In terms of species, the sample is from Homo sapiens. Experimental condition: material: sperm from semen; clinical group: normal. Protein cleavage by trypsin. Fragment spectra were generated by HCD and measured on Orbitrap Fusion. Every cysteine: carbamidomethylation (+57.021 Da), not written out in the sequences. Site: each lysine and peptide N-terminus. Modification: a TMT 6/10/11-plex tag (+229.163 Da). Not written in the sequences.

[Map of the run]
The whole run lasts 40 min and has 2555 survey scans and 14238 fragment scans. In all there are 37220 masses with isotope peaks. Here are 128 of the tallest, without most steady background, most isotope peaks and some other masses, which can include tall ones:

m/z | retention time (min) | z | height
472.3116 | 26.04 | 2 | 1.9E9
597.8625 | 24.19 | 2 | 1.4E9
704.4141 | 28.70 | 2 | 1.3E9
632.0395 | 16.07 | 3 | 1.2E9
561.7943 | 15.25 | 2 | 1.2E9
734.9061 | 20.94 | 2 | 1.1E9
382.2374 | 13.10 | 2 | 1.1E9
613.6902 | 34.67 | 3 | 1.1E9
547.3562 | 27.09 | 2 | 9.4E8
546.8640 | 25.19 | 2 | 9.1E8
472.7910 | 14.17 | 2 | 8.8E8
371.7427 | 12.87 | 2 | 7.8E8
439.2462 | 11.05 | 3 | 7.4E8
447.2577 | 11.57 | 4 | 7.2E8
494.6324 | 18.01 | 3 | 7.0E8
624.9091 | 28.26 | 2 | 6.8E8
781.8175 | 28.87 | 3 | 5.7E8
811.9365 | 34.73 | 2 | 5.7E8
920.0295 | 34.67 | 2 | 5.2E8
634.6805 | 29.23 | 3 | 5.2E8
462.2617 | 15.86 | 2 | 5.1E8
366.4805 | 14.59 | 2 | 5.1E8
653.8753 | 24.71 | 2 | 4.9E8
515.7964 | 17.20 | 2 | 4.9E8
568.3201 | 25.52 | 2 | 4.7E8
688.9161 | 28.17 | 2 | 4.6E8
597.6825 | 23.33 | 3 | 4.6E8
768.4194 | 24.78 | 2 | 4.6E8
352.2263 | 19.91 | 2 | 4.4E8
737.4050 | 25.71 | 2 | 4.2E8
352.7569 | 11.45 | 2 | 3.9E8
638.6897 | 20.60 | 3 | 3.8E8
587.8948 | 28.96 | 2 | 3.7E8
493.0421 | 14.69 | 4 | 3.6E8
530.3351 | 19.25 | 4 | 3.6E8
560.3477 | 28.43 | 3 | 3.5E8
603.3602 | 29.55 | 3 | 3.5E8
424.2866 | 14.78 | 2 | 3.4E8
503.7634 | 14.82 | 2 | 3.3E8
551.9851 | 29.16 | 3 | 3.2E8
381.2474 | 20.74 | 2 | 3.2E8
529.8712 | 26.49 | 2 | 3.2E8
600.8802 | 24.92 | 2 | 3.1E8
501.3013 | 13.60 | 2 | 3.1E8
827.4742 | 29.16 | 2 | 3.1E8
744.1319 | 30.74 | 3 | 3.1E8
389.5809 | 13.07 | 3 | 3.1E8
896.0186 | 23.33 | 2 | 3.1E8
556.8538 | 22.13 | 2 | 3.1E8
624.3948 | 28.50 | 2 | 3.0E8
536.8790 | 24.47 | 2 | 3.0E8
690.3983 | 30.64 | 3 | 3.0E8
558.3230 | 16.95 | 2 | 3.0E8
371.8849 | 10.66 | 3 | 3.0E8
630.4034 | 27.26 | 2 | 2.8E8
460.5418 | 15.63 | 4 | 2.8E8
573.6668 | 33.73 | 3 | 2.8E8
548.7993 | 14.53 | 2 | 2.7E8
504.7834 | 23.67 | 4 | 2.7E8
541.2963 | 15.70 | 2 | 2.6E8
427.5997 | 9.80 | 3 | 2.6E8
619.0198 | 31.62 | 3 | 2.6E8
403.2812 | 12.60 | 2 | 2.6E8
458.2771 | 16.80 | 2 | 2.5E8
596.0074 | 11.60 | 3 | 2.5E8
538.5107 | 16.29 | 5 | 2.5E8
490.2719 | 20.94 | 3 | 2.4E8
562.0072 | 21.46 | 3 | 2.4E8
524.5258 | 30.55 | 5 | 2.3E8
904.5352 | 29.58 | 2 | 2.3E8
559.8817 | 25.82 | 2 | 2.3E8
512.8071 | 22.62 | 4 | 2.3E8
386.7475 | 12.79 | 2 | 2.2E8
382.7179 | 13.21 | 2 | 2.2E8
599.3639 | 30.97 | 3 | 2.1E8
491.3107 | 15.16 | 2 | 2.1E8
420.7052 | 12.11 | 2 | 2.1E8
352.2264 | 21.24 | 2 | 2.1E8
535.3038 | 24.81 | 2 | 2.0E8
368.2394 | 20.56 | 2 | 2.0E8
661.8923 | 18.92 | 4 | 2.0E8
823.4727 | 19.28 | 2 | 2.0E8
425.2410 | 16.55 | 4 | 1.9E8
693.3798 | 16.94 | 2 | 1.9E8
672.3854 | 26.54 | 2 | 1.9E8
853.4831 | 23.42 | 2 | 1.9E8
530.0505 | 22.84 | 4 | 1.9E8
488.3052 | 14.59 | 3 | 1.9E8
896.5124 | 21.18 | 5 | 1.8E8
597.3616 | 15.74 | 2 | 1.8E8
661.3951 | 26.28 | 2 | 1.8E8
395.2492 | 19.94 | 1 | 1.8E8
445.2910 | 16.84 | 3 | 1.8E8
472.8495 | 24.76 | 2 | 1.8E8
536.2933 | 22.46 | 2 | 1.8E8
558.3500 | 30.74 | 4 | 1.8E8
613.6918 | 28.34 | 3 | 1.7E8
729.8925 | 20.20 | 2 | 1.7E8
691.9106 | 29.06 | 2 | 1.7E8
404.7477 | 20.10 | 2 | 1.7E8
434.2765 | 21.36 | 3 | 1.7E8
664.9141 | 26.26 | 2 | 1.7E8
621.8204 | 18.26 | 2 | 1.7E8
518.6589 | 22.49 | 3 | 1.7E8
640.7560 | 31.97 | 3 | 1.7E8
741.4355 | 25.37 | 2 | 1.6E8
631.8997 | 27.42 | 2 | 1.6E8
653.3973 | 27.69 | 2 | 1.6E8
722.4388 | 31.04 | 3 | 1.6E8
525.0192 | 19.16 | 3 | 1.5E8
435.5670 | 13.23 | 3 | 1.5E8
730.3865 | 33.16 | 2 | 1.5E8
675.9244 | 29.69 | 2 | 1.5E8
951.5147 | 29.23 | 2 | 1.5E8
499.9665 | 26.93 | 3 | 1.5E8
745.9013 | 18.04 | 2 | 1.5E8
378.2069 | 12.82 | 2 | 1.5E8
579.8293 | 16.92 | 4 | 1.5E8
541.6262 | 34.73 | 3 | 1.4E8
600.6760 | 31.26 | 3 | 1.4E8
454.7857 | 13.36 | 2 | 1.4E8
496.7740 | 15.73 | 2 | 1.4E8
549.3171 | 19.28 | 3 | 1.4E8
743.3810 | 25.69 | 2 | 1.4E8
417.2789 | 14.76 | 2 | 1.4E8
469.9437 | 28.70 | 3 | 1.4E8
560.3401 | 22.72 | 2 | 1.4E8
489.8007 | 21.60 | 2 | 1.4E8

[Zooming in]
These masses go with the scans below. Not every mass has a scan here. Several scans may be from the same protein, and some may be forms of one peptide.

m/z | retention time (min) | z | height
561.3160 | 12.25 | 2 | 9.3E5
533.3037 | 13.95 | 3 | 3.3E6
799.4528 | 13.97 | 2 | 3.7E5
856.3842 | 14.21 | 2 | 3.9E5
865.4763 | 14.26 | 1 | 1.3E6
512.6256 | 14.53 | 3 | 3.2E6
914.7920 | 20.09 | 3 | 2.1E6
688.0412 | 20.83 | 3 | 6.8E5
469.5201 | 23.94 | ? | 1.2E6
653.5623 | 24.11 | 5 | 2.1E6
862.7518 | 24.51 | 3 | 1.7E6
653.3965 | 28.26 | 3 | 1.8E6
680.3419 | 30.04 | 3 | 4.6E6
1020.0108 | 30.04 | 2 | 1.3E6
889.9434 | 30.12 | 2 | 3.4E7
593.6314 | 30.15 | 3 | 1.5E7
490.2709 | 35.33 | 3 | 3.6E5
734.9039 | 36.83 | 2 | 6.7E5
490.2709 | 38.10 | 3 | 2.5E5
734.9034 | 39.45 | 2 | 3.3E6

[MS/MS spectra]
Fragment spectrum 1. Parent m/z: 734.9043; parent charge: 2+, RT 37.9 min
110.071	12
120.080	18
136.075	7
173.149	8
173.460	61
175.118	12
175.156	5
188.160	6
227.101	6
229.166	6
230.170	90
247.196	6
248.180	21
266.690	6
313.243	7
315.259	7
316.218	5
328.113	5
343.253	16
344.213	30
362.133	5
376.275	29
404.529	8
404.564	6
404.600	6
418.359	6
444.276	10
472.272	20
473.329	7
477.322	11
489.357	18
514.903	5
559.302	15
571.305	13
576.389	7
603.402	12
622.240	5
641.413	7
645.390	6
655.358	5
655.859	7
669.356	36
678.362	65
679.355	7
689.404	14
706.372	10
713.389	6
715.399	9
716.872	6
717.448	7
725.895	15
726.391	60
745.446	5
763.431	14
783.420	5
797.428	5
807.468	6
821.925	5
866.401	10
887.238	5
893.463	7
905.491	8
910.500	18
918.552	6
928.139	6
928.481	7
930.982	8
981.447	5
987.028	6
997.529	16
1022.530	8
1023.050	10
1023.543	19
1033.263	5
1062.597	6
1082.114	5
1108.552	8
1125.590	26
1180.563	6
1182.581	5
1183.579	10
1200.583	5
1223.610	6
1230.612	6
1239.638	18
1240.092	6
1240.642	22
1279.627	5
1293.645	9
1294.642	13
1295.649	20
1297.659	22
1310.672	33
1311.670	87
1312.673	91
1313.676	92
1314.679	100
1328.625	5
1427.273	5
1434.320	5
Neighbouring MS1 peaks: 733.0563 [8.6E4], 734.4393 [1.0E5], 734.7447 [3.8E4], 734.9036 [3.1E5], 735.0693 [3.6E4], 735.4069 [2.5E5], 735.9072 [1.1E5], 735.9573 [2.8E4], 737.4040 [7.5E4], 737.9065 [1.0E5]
Fragment assignments:
230.170  whole tag
726.391  parent-NH3^2+
669.356  b(7)^2+
344.213  b(1)
1125.590  y(7)
472.272  b(2)
489.357  y(2)
120.080  imm(F)
910.500  y(5)
997.529  y(6)
725.895  parent-H2O^2+
559.302  b(3)
763.431  y(4)
603.402  y(3)
866.401  b(5)
444.276  a(2)
706.372  b(4)
316.218  a(1)
Call: NQSFCNKI, probability 0.99
From: Acrosomal protein SP-10 (ACRV1, P26436)

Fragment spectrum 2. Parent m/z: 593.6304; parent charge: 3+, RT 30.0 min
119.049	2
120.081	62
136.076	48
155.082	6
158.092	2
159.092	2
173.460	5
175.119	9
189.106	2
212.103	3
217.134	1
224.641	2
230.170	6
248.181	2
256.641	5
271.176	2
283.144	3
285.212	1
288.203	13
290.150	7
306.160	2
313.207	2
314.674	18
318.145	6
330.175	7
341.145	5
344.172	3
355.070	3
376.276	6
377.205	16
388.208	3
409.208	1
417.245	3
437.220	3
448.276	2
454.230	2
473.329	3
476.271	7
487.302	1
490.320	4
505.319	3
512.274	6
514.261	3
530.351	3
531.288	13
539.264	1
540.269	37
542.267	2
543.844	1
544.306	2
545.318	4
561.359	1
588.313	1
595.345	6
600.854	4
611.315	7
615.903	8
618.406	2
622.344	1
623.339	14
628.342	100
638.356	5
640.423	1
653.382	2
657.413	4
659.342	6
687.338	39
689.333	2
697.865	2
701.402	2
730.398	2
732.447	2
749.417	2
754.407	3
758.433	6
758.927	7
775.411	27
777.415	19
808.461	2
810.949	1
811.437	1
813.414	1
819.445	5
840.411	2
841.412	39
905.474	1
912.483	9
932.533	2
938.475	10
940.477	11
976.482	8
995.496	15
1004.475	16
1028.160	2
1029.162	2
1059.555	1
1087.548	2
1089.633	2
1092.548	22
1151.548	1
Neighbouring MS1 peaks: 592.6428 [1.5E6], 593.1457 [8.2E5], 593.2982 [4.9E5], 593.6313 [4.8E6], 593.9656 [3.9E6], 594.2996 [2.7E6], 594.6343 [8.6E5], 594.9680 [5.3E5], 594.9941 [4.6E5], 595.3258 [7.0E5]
Fragment assignments:
628.342  y(5)
120.081  imm(F)
136.076  imm(Y)
687.338  b(3)
841.412  b(5)
540.269  b(2)
775.411  y(6)
1092.548  y(9)
777.415  b(5)-CH4SO
314.674  y(5)^2+
1004.475  b(6)
377.205  b(1)
995.496  y(8)
623.339  b(3)-CH4SO
531.288  y(4)
288.203  y(2)
940.477  b(6)-CH4SO
938.475  y(7)
175.119  y(1)
976.482  a(6)
476.271  b(2)-CH4SO
611.315  y(5)-NH3
659.342  a(3)
512.274  a(2)
155.082  int PG
230.170  whole tag
318.145  int PGY
341.145  int PNE
514.261  y(4)-NH3
417.245  y(3)
212.103  int PN
388.208  y(6)^2+
454.230  int PNEL
306.160  y(5)-NH3^2+
158.092  y(1)-NH3
1087.548  b(7)-CH4SO
271.176  y(2)-NH3
1151.548  b(7)
813.414  a(5)
Call: M(+15.99)YFPGYFPNELR, probability 0.99
From: Izumo sperm-egg fusion protein 4 (IZUMO4, Q1ZYL8)

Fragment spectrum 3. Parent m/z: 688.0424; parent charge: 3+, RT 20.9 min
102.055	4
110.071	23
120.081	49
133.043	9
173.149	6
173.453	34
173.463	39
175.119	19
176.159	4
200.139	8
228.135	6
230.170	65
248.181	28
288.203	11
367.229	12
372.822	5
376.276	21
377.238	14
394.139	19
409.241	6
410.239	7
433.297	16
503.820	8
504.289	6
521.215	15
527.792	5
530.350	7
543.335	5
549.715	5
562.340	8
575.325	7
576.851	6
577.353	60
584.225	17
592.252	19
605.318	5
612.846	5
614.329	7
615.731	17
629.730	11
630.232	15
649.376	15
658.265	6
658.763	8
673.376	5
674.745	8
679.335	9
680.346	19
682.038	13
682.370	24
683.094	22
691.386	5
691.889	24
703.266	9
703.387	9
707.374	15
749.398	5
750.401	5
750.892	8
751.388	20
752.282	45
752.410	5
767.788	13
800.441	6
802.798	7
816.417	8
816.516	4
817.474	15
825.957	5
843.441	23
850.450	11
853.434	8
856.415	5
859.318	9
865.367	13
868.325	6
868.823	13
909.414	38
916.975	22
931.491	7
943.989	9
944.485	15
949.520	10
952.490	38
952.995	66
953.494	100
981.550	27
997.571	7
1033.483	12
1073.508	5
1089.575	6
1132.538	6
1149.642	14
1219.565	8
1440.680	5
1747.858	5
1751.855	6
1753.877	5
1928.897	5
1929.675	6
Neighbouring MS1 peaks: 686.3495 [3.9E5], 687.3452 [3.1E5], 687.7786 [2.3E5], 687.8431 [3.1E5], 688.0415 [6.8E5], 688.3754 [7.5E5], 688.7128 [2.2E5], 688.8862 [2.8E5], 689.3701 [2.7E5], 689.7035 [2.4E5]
Fragment assignments:
230.170  whole tag
577.353  y(6)^2+
120.081  imm(F)
909.414  b(6)
682.370  parent-NH3^3+
691.889  y(8)^2+
843.441  y(11)^2+
376.276  y(1)
680.346  b(4)
433.297  y(2)
649.376  y(4)
707.374  b(8)^2+
377.238  b(1)
682.038  parent-H2O^3+
503.820  y(5)^2+
750.892  b(9)^2+
562.340  y(3)
749.398  y(9)^2+
102.055  imm(E)
Call: FSTDNDFKSEGK, probability 0.99
From: Testis-specific gene 13 protein (TSGA13, Q96PP4)

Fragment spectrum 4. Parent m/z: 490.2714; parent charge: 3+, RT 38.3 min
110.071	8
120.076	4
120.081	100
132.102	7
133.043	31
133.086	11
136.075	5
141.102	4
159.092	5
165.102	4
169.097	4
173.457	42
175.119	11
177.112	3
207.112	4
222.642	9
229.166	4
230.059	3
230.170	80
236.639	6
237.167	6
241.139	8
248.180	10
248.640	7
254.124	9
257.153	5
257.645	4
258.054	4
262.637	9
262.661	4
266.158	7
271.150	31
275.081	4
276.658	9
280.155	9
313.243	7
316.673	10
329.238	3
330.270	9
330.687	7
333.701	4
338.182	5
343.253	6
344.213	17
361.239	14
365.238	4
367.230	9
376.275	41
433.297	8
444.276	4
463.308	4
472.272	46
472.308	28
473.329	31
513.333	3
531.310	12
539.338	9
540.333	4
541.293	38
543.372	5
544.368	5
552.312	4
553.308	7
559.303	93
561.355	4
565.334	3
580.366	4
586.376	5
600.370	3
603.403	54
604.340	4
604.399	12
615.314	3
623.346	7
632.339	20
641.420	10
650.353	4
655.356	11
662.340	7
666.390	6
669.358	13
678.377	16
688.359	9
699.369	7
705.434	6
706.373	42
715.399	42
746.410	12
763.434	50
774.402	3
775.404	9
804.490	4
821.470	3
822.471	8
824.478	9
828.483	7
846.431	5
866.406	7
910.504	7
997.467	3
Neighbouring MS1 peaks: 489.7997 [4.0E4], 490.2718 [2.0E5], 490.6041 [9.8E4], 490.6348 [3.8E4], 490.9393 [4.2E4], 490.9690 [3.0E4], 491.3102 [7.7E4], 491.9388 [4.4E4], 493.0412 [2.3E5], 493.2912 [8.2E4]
The same neutral mass as scan 1, in a different charge state and at about the same time. Recurring here: that scan's b(2), b(3), b(4), b(5), b(7)^2+, y(3), y(4) and y(5).
Fragment assignments:
120.081  imm(F)
559.303  b(3)
230.170  whole tag
603.403  y(3)
763.434  y(4)
472.272  b(2)
706.373  b(4)
541.293  b(3)-H2O
133.043  imm(C(cam))
632.339  int CNK
344.213  b(1)
678.377  a(4)
669.358  b(7)^2+
746.410  y(4)-NH3
531.310  a(3)
688.359  b(4)-H2O
866.406  b(5)
132.102  y(1)
910.504  y(5)
586.376  y(3)-NH3
444.276  a(2)
Call: NQSFCNKI, probability 0.99
From: Acrosomal protein SP-10 (ACRV1, P26436)

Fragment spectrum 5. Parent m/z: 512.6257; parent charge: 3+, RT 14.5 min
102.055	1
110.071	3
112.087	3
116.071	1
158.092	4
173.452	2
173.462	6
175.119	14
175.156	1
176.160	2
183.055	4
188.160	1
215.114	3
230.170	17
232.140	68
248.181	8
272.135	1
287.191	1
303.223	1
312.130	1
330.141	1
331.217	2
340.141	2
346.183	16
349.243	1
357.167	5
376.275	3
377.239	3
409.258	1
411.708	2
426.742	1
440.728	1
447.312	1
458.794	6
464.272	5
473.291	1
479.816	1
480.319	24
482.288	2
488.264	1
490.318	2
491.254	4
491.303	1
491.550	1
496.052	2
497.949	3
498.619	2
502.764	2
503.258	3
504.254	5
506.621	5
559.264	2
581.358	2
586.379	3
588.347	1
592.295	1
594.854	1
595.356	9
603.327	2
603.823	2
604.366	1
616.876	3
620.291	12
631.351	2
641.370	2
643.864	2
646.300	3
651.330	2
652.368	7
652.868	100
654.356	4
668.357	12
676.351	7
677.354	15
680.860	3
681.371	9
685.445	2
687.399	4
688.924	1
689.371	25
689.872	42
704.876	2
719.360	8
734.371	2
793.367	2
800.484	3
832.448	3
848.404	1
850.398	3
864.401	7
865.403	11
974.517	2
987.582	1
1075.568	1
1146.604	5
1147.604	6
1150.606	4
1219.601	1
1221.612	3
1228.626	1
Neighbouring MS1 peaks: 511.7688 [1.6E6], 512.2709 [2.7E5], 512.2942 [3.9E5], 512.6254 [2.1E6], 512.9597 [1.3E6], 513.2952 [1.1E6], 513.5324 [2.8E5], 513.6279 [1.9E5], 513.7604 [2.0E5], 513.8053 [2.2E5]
Fragment assignments:
652.868  b(7)^2+
232.140  y(2)
230.170  whole tag
175.119  y(1)
620.291  b(3)
681.371  b(8)^2+
595.356  b(6)^2+
719.360  b(4)
458.794  y(6)^2+
506.621  parent-H2O^3+
687.399  y(4)-NH3
158.092  y(1)-NH3
491.254  b(2)
800.484  y(5)-NH3
832.448  b(5)
215.114  y(2)-NH3
112.087  imm(R-NH3)
586.379  int IKD
331.217  b(1)
603.327  y(8)^2+
643.864  b(7)-H2O^2+
685.445  int VIKD
592.295  a(3)
330.141  y(3)-NH3
409.258  y(5)^2+
303.223  a(1)
102.055  imm(E)
473.291  int KD
Call: TCEVIKDGR, probability 0.99
From: Phospholipid-transporting ATPase IC (ATP8B1, O43520)

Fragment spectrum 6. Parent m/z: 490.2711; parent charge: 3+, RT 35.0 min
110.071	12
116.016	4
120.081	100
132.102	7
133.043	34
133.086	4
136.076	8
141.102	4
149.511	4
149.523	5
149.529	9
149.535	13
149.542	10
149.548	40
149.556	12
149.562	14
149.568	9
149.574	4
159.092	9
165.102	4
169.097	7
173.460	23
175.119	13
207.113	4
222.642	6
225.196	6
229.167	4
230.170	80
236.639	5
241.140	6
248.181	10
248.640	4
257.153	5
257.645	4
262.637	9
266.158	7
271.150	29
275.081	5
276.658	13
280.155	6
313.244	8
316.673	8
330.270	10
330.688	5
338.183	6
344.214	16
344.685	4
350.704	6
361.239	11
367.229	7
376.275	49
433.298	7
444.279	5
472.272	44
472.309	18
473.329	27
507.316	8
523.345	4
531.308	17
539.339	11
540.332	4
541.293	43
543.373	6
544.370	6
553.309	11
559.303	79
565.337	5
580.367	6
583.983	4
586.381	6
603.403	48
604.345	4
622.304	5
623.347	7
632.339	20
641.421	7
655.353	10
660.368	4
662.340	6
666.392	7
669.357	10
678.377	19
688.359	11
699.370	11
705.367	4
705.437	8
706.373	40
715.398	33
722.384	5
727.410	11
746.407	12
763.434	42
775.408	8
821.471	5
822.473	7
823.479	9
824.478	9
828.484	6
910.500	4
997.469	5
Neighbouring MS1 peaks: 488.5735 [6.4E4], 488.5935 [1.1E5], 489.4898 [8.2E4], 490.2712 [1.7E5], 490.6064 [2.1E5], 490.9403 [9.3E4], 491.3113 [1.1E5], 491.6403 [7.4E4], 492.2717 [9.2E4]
The same precursor as scan 4, but 3 min earlier. The peaks in common include that scan's b(2), b(3), b(4), b(7)^2+, y(1), y(3), y(4) and y(5).
Fragment assignments:
120.081  imm(F)
230.170  whole tag
559.303  b(3)
603.403  y(3)
472.272  b(2)
541.293  b(3)-H2O
763.434  y(4)
706.373  b(4)
133.043  imm(C(cam))
632.339  int CNK
678.377  a(4)
531.308  a(3)
344.214  b(1)
746.407  y(4)-NH3
688.359  b(4)-H2O
669.357  b(7)^2+
132.102  y(1)
586.381  y(3)-NH3
444.279  a(2)
910.500  y(5)
Call: NQSFCNKI, probability 0.99
From: Acrosomal protein SP-10 (ACRV1, P26436)

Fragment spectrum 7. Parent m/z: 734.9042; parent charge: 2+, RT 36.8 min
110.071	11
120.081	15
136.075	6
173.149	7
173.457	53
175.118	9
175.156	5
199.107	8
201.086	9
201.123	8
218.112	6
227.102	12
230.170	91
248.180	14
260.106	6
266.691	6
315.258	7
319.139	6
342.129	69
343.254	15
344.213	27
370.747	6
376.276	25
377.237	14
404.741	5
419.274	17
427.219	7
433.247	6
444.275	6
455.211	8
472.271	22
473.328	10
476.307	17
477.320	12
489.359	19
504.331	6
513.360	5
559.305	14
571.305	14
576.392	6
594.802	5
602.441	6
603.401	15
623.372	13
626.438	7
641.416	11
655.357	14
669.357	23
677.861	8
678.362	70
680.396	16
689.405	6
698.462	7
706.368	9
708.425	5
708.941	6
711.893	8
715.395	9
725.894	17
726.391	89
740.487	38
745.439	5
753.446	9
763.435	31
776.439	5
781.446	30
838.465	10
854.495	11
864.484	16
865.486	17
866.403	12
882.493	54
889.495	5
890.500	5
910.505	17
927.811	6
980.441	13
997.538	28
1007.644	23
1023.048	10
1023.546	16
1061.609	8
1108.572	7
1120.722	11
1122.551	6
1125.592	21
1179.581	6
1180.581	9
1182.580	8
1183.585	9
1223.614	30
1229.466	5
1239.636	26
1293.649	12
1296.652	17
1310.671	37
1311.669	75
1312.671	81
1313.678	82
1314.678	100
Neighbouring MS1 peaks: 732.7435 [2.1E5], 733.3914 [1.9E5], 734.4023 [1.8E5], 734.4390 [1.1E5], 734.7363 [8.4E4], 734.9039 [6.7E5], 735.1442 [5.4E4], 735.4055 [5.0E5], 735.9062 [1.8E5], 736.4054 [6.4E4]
Same precursor as scan 1. The peaks in common include scan 1's b(5), b(7)^2+, y(2), y(3), y(4), y(5), y(6) and y(7).
Fragment assignments:
230.170  whole tag
726.391  parent-NH3^2+
763.435  y(4)
997.538  y(6)
344.213  b(1)
669.357  b(7)^2+
472.271  b(2)
1125.592  y(7)
489.359  y(2)
725.894  parent-H2O^2+
910.505  y(5)
603.401  y(3)
120.081  imm(F)
559.305  b(3)
980.441  b(6)
866.403  b(5)
706.368  b(4)
1108.572  y(7)-NH3
444.275  a(2)
Call: NQSFCNKI, probability 0.99
From: Acrosomal protein SP-10 (ACRV1, P26436)

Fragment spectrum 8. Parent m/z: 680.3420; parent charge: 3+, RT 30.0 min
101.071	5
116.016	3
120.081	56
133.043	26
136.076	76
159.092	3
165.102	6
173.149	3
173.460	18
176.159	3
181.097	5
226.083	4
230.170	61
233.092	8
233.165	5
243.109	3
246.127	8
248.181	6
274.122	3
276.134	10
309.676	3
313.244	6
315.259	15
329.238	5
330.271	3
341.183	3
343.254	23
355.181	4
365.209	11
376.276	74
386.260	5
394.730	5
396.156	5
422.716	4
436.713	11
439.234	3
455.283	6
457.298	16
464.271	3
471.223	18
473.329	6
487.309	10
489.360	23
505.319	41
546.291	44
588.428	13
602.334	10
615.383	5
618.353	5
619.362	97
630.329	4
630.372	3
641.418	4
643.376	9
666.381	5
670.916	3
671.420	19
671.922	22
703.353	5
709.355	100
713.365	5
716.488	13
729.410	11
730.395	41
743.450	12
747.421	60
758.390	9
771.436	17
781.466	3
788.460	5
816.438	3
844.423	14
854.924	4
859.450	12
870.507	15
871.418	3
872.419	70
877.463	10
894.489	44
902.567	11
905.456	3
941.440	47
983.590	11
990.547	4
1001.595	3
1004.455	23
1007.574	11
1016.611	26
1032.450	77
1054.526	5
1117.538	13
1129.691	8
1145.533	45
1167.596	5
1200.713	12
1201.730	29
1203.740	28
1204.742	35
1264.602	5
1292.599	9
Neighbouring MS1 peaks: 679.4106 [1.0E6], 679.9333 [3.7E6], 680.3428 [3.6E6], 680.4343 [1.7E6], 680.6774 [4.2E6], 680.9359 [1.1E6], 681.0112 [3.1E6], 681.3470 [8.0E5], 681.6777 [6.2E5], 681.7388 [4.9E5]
Fragment assignments:
709.355  b(4)
619.362  y(3)
1032.450  b(6)
136.076  imm(Y)
376.276  y(1)
872.419  b(5)
230.170  whole tag
747.421  y(4)
120.081  imm(F)
1145.533  b(7)
894.489  y(5)
546.291  b(3)
730.395  y(4)-NH3
505.319  y(2)
133.043  imm(C(cam))
1004.455  a(6)
844.423  a(5)
1117.538  a(7)
729.410  y(4)-H2O
365.209  y(4)-H2O^2+
1007.574  y(6)
877.463  y(5)-NH3
602.334  y(3)-NH3
276.134  int FQ
487.309  y(2)-H2O
1292.599  b(8)
246.127  int CL-CO
101.071  imm(Q)
329.238  b(1)
1264.602  a(8)
1167.596  y(7)
386.260  b(2)
990.547  y(6)-NH3
274.122  int CL
243.109  int QN
439.234  y(5)-NH3^2+
Call: VGCYYCLFQNEK, probability 0.99
From: Protein Njmu-R1 (C17orf75, Q9HAS0)
Likely co-fragmented peptide: INWQVLK/2 at m/z 679.93, with b(2) 457.298, y(2) 489.360, y(3) 588.428, b(3) 643.376, y(4) 716.488, b(4) 771.436, b(5) 870.507, y(5) 902.567, b(6) 983.590, y(6) 1016.611

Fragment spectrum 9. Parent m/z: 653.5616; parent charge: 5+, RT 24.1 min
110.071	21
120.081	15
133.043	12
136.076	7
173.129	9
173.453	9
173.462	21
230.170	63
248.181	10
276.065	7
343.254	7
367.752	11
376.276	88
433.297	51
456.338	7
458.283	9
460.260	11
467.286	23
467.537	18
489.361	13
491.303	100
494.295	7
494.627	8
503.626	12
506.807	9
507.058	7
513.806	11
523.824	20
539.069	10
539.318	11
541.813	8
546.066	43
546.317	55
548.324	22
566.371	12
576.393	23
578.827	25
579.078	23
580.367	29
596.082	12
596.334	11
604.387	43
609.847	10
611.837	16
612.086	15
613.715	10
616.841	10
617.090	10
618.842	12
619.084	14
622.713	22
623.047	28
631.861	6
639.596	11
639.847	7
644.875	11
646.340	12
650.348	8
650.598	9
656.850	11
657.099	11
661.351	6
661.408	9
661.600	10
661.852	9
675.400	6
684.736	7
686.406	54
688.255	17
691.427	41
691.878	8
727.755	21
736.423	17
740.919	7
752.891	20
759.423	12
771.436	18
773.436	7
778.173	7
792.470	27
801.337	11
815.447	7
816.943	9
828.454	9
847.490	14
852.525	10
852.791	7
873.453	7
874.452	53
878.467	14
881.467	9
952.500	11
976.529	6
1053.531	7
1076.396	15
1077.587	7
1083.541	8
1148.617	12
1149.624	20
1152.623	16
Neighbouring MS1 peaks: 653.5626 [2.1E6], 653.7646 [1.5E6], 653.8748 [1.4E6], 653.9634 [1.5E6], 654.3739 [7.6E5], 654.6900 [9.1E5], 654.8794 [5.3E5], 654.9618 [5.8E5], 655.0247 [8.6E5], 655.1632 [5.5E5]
Fragment assignments:
491.303  y(2)
376.276  y(1)
230.170  whole tag
686.406  b(8)^2+
604.387  y(3)
691.427  y(4)
580.367  b(6)^2+
623.047  b(10)^3+ isotope
792.470  y(5)
622.713  b(10)^3+
727.755  b(12)^3+
110.071  imm(H)
523.824  b(5)^2+
771.436  b(13)^3+
120.081  imm(F)
878.467  y(10)^2+
503.626  b(9)^3+
133.043  imm(C(cam))
952.500  y(6)
367.752  b(2)^2+
1083.541  y(7)
684.736  b(11)^3+
Call: FKPQSLPDHKWEMCTSIDK, probability 0.99
From: Tissue alpha-L-fucosidase (FUCA1, P04066)
Likely co-fragmented peptide: TEWLDGK/2 at m/z 653.88, with y(2) 433.297, b(2) 460.260, y(3) 548.324, b(3) 646.340, y(4) 661.408, b(4) 759.423, y(5) 847.490, b(5) 874.452, y(6) 976.529

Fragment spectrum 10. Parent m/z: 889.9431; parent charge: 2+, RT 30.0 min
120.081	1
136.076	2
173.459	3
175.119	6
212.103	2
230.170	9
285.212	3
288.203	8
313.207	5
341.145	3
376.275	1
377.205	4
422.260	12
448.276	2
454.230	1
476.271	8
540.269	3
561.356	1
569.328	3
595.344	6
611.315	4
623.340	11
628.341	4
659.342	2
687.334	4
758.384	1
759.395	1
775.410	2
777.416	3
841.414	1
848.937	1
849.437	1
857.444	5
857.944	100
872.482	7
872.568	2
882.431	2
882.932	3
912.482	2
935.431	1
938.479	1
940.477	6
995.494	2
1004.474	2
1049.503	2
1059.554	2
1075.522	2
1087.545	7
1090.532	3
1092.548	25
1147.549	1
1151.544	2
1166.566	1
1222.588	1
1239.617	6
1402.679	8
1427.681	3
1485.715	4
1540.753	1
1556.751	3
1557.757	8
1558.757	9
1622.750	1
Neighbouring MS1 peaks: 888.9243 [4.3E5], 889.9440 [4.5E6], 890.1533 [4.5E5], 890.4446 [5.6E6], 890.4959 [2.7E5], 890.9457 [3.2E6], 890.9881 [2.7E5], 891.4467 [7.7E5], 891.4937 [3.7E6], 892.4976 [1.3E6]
Same neutral mass as scan 2, at another charge and at about the same time. The peaks in common include that scan's b(7), y(1), y(2), y(5), y(6), y(7), y(8) and y(9).
Fragment assignments:
857.944  parent-CH4SO^2+
1092.548  y(9)
623.340  b(3)-CH4SO
230.170  whole tag
1402.679  y(11)
288.203  y(2)
476.271  b(2)-CH4SO
1087.545  b(7)-CH4SO
1239.617  y(10)
175.119  y(1)
940.477  b(6)-CH4SO
611.315  y(5)-NH3
687.334  b(3)
628.341  y(5)
377.205  b(1)
341.145  int PNE
540.269  b(2)
1427.681  b(10)-CH4SO
777.416  b(5)-CH4SO
136.076  imm(Y)
1151.544  b(7)
775.410  y(6)
995.494  y(8)
1075.522  y(9)-NH3
1004.474  b(6)
659.342  a(3)
454.230  int PNEL
120.081  imm(F)
758.384  y(6)-NH3
841.414  b(5)
1222.588  y(10)-NH3
938.479  y(7)
Call: M(+15.99)YFPGYFPNELR, probability 0.99
From: Izumo sperm-egg fusion protein 4 (IZUMO4, Q1ZYL8)

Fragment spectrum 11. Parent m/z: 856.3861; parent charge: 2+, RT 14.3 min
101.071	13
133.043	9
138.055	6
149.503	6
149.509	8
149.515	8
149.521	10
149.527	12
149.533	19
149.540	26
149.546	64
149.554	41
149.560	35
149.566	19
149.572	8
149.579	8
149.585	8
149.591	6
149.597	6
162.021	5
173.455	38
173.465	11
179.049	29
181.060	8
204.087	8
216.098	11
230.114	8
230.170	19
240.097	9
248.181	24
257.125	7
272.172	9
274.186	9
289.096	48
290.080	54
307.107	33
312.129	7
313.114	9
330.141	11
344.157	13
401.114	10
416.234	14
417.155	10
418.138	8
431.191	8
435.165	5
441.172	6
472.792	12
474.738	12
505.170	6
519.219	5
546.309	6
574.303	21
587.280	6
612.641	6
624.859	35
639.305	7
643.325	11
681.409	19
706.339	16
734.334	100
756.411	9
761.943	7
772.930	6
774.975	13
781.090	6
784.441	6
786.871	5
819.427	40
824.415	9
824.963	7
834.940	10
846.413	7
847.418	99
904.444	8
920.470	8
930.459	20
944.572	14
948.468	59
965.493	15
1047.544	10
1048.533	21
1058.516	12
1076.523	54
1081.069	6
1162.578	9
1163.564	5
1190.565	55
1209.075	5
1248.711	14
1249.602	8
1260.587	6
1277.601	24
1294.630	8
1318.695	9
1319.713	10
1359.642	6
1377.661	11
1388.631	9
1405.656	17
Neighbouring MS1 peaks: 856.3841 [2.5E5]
Fragment assignments:
734.334  b(5)
847.418  b(6)
948.468  b(7)
1190.565  b(9)
1076.523  b(8)
290.080  y(2)-NH3
289.096  y(2)-H2O
819.427  a(6)
307.107  y(2)
179.049  y(1)
1277.601  b(10)
574.303  b(4)
1048.533  a(8)
930.459  b(7)-H2O
230.170  whole tag
1405.656  b(11)
706.339  a(5)
416.234  b(2)
101.071  imm(Q)
344.157  int TQN
1058.516  b(8)-H2O
330.141  int QNS
1377.661  a(11)
417.155  y(3)-H2O
133.043  imm(C(cam))
1388.631  b(11)-NH3
1162.578  a(9)
1249.602  a(10)
418.138  y(3)-NH3
431.191  int TQNS
920.470  a(7)
312.129  int QNS-H2O
546.309  a(4)
505.170  y(4)-NH3
435.165  y(3)
Call: GEGTCITQNSQQC, probability 0.99
From: Acrosomal protein SP-10 (ACRV1, P26436)

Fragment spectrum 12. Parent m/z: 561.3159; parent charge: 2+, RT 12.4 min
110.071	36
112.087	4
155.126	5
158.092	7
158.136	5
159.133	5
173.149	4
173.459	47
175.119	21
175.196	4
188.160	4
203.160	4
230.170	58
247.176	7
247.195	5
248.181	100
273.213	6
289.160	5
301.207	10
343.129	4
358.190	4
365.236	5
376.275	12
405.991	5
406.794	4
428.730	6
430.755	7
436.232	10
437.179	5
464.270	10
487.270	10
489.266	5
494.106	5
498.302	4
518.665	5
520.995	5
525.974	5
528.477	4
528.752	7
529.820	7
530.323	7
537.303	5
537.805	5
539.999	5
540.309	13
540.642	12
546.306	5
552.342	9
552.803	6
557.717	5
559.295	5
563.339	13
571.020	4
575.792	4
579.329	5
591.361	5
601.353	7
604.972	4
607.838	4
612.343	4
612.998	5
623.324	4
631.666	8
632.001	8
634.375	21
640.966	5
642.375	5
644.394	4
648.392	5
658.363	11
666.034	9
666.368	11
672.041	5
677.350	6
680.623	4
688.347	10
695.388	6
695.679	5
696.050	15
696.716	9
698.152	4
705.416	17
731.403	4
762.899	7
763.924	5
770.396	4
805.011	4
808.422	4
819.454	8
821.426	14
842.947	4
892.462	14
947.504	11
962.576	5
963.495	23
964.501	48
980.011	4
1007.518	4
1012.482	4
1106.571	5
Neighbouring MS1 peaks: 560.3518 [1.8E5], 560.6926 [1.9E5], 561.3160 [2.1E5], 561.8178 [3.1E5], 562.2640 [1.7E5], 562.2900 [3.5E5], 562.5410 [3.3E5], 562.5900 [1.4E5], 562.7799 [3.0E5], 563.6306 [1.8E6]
Fragment assignments:
230.170  whole tag
175.119  y(1)
634.375  b(4)
705.416  b(5)
821.426  y(7)
563.339  b(3)
658.363  y(6)
464.270  b(2)
301.207  b(1)
819.454  b(6)
158.092  y(1)-NH3
552.803  parent-NH3^2+
273.213  a(1)
559.295  y(5)
112.087  imm(R-NH3)
Call: AYVAANQR, probability 0.99
From: UPF0449 protein C19orf25 (C19orf25, Q9UFG5)

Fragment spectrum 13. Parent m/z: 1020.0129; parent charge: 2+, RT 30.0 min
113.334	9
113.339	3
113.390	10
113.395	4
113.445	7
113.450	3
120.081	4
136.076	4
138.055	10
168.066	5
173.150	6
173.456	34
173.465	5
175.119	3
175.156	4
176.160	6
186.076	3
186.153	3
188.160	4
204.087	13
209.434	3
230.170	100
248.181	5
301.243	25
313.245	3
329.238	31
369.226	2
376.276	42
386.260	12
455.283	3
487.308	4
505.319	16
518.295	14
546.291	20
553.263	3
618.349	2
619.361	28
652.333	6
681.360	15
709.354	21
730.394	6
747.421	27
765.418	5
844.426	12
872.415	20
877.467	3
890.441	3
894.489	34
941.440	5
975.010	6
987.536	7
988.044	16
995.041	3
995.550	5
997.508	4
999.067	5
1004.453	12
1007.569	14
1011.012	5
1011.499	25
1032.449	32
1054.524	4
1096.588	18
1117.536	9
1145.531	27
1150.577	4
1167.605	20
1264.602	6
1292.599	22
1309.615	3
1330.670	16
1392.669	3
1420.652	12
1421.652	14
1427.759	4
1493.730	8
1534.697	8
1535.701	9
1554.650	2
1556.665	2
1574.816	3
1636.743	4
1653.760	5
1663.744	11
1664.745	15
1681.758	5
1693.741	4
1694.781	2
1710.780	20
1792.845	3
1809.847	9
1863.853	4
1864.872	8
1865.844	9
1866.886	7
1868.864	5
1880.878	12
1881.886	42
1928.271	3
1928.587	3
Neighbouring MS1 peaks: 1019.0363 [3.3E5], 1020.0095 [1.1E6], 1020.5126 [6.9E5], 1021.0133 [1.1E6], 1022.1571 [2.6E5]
The same neutral mass as scan 8, in a different charge state and at about the same time. Shared peaks include that scan's b(8), y(1), y(2), y(3), y(4), y(5), y(6) and y(7).
Fragment assignments:
230.170  whole tag
376.276  y(1)
894.489  y(5)
1032.449  b(6)
329.238  b(1)
619.361  y(3)
747.421  y(4)
1145.531  b(7)
1011.499  parent-NH3^2+
301.243  a(1)
1292.599  b(8)
709.354  b(4)
1710.780  y(11)
1167.605  y(7)
872.415  b(5)
546.291  b(3)
505.319  y(2)
1330.670  y(8)
681.360  a(4)
1664.745  b(11) isotope
1421.652  b(9) isotope
518.295  a(3)
1007.569  y(6)
386.260  b(2)
844.426  a(5)
1004.453  a(6)
1420.652  b(9)
1663.744  b(11)
1117.536  a(7)
1535.701  b(10) isotope
1493.730  y(9)
1534.697  b(10)
1264.602  a(8)
730.394  y(4)-NH3
1011.012  parent-H2O^2+
1653.760  y(10)
136.076  imm(Y)
1636.743  y(10)-NH3
487.308  y(2)-H2O
1150.577  y(7)-NH3
120.081  imm(F)
1693.741  y(11)-NH3
877.467  y(5)-NH3
1392.669  a(9)
Call: VGCYYCLFQNEK, probability 0.99
From: Protein Njmu-R1 (C17orf75, Q9HAS0)

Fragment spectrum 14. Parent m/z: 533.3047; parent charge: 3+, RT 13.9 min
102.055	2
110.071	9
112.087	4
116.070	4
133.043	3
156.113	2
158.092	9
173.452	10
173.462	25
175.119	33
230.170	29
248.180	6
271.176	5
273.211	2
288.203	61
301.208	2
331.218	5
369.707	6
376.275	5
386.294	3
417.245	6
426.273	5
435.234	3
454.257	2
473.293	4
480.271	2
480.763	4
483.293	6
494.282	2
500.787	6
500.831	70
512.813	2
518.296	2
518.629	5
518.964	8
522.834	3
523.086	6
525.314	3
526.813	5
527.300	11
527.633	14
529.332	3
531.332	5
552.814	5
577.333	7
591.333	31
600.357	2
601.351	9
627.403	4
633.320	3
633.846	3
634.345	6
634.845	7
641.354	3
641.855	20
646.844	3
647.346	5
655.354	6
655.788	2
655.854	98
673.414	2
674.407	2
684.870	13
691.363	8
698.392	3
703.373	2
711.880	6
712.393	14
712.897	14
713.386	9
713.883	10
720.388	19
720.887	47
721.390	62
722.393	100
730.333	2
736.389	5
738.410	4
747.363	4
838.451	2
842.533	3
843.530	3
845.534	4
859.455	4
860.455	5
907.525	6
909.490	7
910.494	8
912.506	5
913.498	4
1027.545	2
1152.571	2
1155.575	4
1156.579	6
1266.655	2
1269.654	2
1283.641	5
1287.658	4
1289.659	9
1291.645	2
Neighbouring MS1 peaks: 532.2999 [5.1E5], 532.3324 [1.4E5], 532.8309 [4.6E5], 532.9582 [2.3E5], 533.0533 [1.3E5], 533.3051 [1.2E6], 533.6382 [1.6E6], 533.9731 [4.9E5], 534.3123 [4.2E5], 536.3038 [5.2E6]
Fragment assignments:
655.854  b(7)^2+
288.203  y(2)
175.119  y(1)
591.333  b(6)^2+
230.170  whole tag
712.897  b(8)^2+ isotope
712.393  b(8)^2+
527.633  parent-NH3^3+
527.300  parent-H2O^3+
158.092  y(1)-NH3
634.845  y(8)^2+ isotope
634.345  y(8)^2+
417.245  y(3)
483.293  b(4)^2+
526.813  b(5)^2+
552.814  y(7)^2+
426.273  b(3)^2+
271.176  y(2)-NH3
331.218  b(1)
647.346  b(7)-NH3^2+
747.363  y(6)
112.087  imm(R-NH3)
633.320  y(5)
646.844  b(7)-H2O^2+
102.055  imm(E)
494.282  b(2)
730.333  y(6)-NH3
518.296  b(5)-NH3^2+
Call: TYKNSEELR, probability 0.99
From: Proteasome inhibitor PI31 subunit (PSMF1, Q92530)

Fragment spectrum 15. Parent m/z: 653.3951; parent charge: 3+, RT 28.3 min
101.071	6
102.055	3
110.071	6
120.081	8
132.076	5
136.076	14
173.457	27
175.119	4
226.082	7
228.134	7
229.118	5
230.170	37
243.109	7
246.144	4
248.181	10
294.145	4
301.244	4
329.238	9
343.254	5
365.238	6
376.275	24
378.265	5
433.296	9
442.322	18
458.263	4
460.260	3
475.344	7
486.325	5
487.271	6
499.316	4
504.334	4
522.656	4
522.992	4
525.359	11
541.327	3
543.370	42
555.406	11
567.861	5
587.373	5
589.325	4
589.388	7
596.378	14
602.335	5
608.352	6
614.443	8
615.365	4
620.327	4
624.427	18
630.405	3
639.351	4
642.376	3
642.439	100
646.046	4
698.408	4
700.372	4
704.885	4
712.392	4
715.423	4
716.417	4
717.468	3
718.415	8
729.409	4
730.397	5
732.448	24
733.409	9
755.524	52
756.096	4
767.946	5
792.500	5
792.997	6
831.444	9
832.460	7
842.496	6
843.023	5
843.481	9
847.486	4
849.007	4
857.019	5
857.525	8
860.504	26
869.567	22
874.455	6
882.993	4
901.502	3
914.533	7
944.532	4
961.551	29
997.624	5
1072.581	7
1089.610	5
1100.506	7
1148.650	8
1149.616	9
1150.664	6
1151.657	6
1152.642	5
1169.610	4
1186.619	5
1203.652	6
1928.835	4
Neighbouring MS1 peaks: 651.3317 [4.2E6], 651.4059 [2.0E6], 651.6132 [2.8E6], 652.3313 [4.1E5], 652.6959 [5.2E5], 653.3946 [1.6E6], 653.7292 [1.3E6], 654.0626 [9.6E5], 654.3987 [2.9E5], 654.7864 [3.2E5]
Fragment assignments:
642.439  b(4)
755.524  b(5)
543.370  b(3)
230.170  whole tag
961.551  y(6)
860.504  y(5)
732.448  y(4)
869.567  b(6)
624.427  b(4)-H2O
442.322  b(2)
525.359  b(3)-H2O
843.481  y(5)-NH3
329.238  b(1)
614.443  a(4)
857.525  b(11)^2+ isotope
228.134  y(2)-H2O
243.109  int NQ
1072.581  y(7)-NH3
842.496  y(5)-H2O
101.071  imm(Q)
792.997  b(10)^2+ isotope
1203.652  y(8)
1089.610  y(7)
1186.619  y(8)-NH3
486.325  int QK
602.335  y(8)^2+
997.624  b(7)
229.118  y(2)-NH3
857.019  b(11)^2+
587.373  int TQK
792.500  b(10)^2+
246.144  y(2)
729.409  int QKEN
716.417  int TQKE
944.532  y(6)-NH3
301.244  a(1)
715.423  y(4)-NH3
615.365  int QKE
102.055  imm(E)
Call: VLTVINQTQKENL, probability 0.99
From: Large ribosomal subunit protein uL29 (RPL35, P42766)

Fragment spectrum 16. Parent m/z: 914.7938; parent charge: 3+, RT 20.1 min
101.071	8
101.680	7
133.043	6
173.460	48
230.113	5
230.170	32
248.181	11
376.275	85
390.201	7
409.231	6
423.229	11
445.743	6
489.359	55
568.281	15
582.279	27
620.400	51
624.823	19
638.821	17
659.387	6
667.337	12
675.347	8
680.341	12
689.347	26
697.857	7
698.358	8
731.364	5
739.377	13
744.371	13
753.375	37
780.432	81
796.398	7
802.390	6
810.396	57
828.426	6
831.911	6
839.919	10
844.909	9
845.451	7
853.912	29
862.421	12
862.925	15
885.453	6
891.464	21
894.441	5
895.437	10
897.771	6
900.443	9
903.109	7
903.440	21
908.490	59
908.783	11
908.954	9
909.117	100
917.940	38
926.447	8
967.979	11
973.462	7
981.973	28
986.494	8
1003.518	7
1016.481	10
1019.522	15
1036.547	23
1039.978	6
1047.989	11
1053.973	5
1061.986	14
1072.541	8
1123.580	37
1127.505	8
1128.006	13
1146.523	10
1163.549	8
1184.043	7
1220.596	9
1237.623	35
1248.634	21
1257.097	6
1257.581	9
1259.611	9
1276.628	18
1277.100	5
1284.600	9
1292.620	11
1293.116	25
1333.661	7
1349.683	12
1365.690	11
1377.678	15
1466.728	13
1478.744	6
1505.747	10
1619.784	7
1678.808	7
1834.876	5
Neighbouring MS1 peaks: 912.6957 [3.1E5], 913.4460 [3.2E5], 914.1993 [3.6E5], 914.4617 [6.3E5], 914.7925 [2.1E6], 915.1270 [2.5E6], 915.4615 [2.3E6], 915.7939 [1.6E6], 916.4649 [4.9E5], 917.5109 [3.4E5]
Fragment assignments:
909.117  parent-NH3^3+
376.275  y(1)
780.432  y(4)
908.490  y(5)
810.396  b(12)^2+
489.359  y(2)
620.400  y(3)
917.940  b(14)^2+
753.375  b(11)^2+
1123.580  y(7)
1237.623  y(8)
230.170  whole tag
853.912  b(13)^2+
981.973  b(15)^2+
582.279  b(8)^2+
689.347  b(10)^2+
1036.547  y(6)
891.464  y(5)-NH3
1248.634  a(9)
1276.628  b(9)
638.821  b(9)^2+
1377.678  b(10)
1019.522  y(6)-NH3
1061.986  b(16)^2+
744.371  b(11)-H2O^2+
1466.728  y(10)
1128.006  b(17)^2+ isotope
1349.683  a(10)
680.341  b(10)-H2O^2+
908.783  parent-H2O^3+
423.229  b(5)^2+
1365.690  y(9)
1505.747  b(11)
1146.523  b(8)-NH3
1220.596  y(8)-NH3
844.909  b(13)-H2O^2+
1259.611  b(9)-NH3
986.494  b(7)-NH3
1127.505  b(17)^2+
101.071  imm(Q)
1163.549  b(8)
845.451  b(5)
1619.784  b(12)
1184.043  b(18)^2+
973.462  b(15)-NH3^2+
1003.518  b(7)
390.201  b(1)
133.043  imm(C(cam))
659.387  b(3)
885.453  b(6)-NH3
828.426  b(5)-NH3
230.113  int TQ
1834.876  b(14)
Call: CLRGEGTCITQNSQQCMLK, probability 0.99
From: Acrosomal protein SP-10 (ACRV1, P26436)

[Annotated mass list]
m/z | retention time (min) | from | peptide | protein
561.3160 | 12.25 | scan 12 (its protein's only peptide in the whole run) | AYVAANQR | C19orf25 (rests on one peptide)
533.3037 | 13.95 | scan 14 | TYKNSEELR | PSMF1
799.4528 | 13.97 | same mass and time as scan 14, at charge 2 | TYKNSEELR | PSMF1
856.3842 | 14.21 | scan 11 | GEGTCITQNSQQC | ACRV1
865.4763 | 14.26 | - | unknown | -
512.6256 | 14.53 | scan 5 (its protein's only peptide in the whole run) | TCEVIKDGR | ATP8B1 (rests on one peptide)
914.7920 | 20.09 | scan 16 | CLRGEGTCITQNSQQCMLK | ACRV1
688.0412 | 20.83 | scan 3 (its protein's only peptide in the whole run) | FSTDNDFKSEGK | TSGA13 (rests on one peptide)
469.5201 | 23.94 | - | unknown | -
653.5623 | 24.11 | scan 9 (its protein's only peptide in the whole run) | FKPQSLPDHKWEMCTSIDK | FUCA1 (rests on one peptide)
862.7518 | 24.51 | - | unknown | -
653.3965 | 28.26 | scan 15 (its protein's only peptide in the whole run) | VLTVINQTQKENL | RPL35 (rests on one peptide)
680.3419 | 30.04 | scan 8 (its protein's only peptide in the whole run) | VGCYYCLFQNEK | C17orf75 (rests on one peptide)
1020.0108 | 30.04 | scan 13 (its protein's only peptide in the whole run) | VGCYYCLFQNEK | C17orf75 (rests on one peptide)
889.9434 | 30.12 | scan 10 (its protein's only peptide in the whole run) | M(+15.99)YFPGYFPNELR | IZUMO4 (rests on one peptide)
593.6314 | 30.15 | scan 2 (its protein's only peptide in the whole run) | M(+15.99)YFPGYFPNELR | IZUMO4 (rests on one peptide)
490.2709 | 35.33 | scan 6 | NQSFCNKI | ACRV1
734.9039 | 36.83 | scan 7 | NQSFCNKI | ACRV1
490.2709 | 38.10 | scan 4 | NQSFCNKI | ACRV1
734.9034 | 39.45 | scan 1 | NQSFCNKI | ACRV1

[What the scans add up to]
- Scans 1, 4, 6, 7, 11 and 16: 3 peptides of Acrosomal protein SP-10 (ACRV1, P26436). These scans cover residues 202-220 and 258-265 of its 265 residues.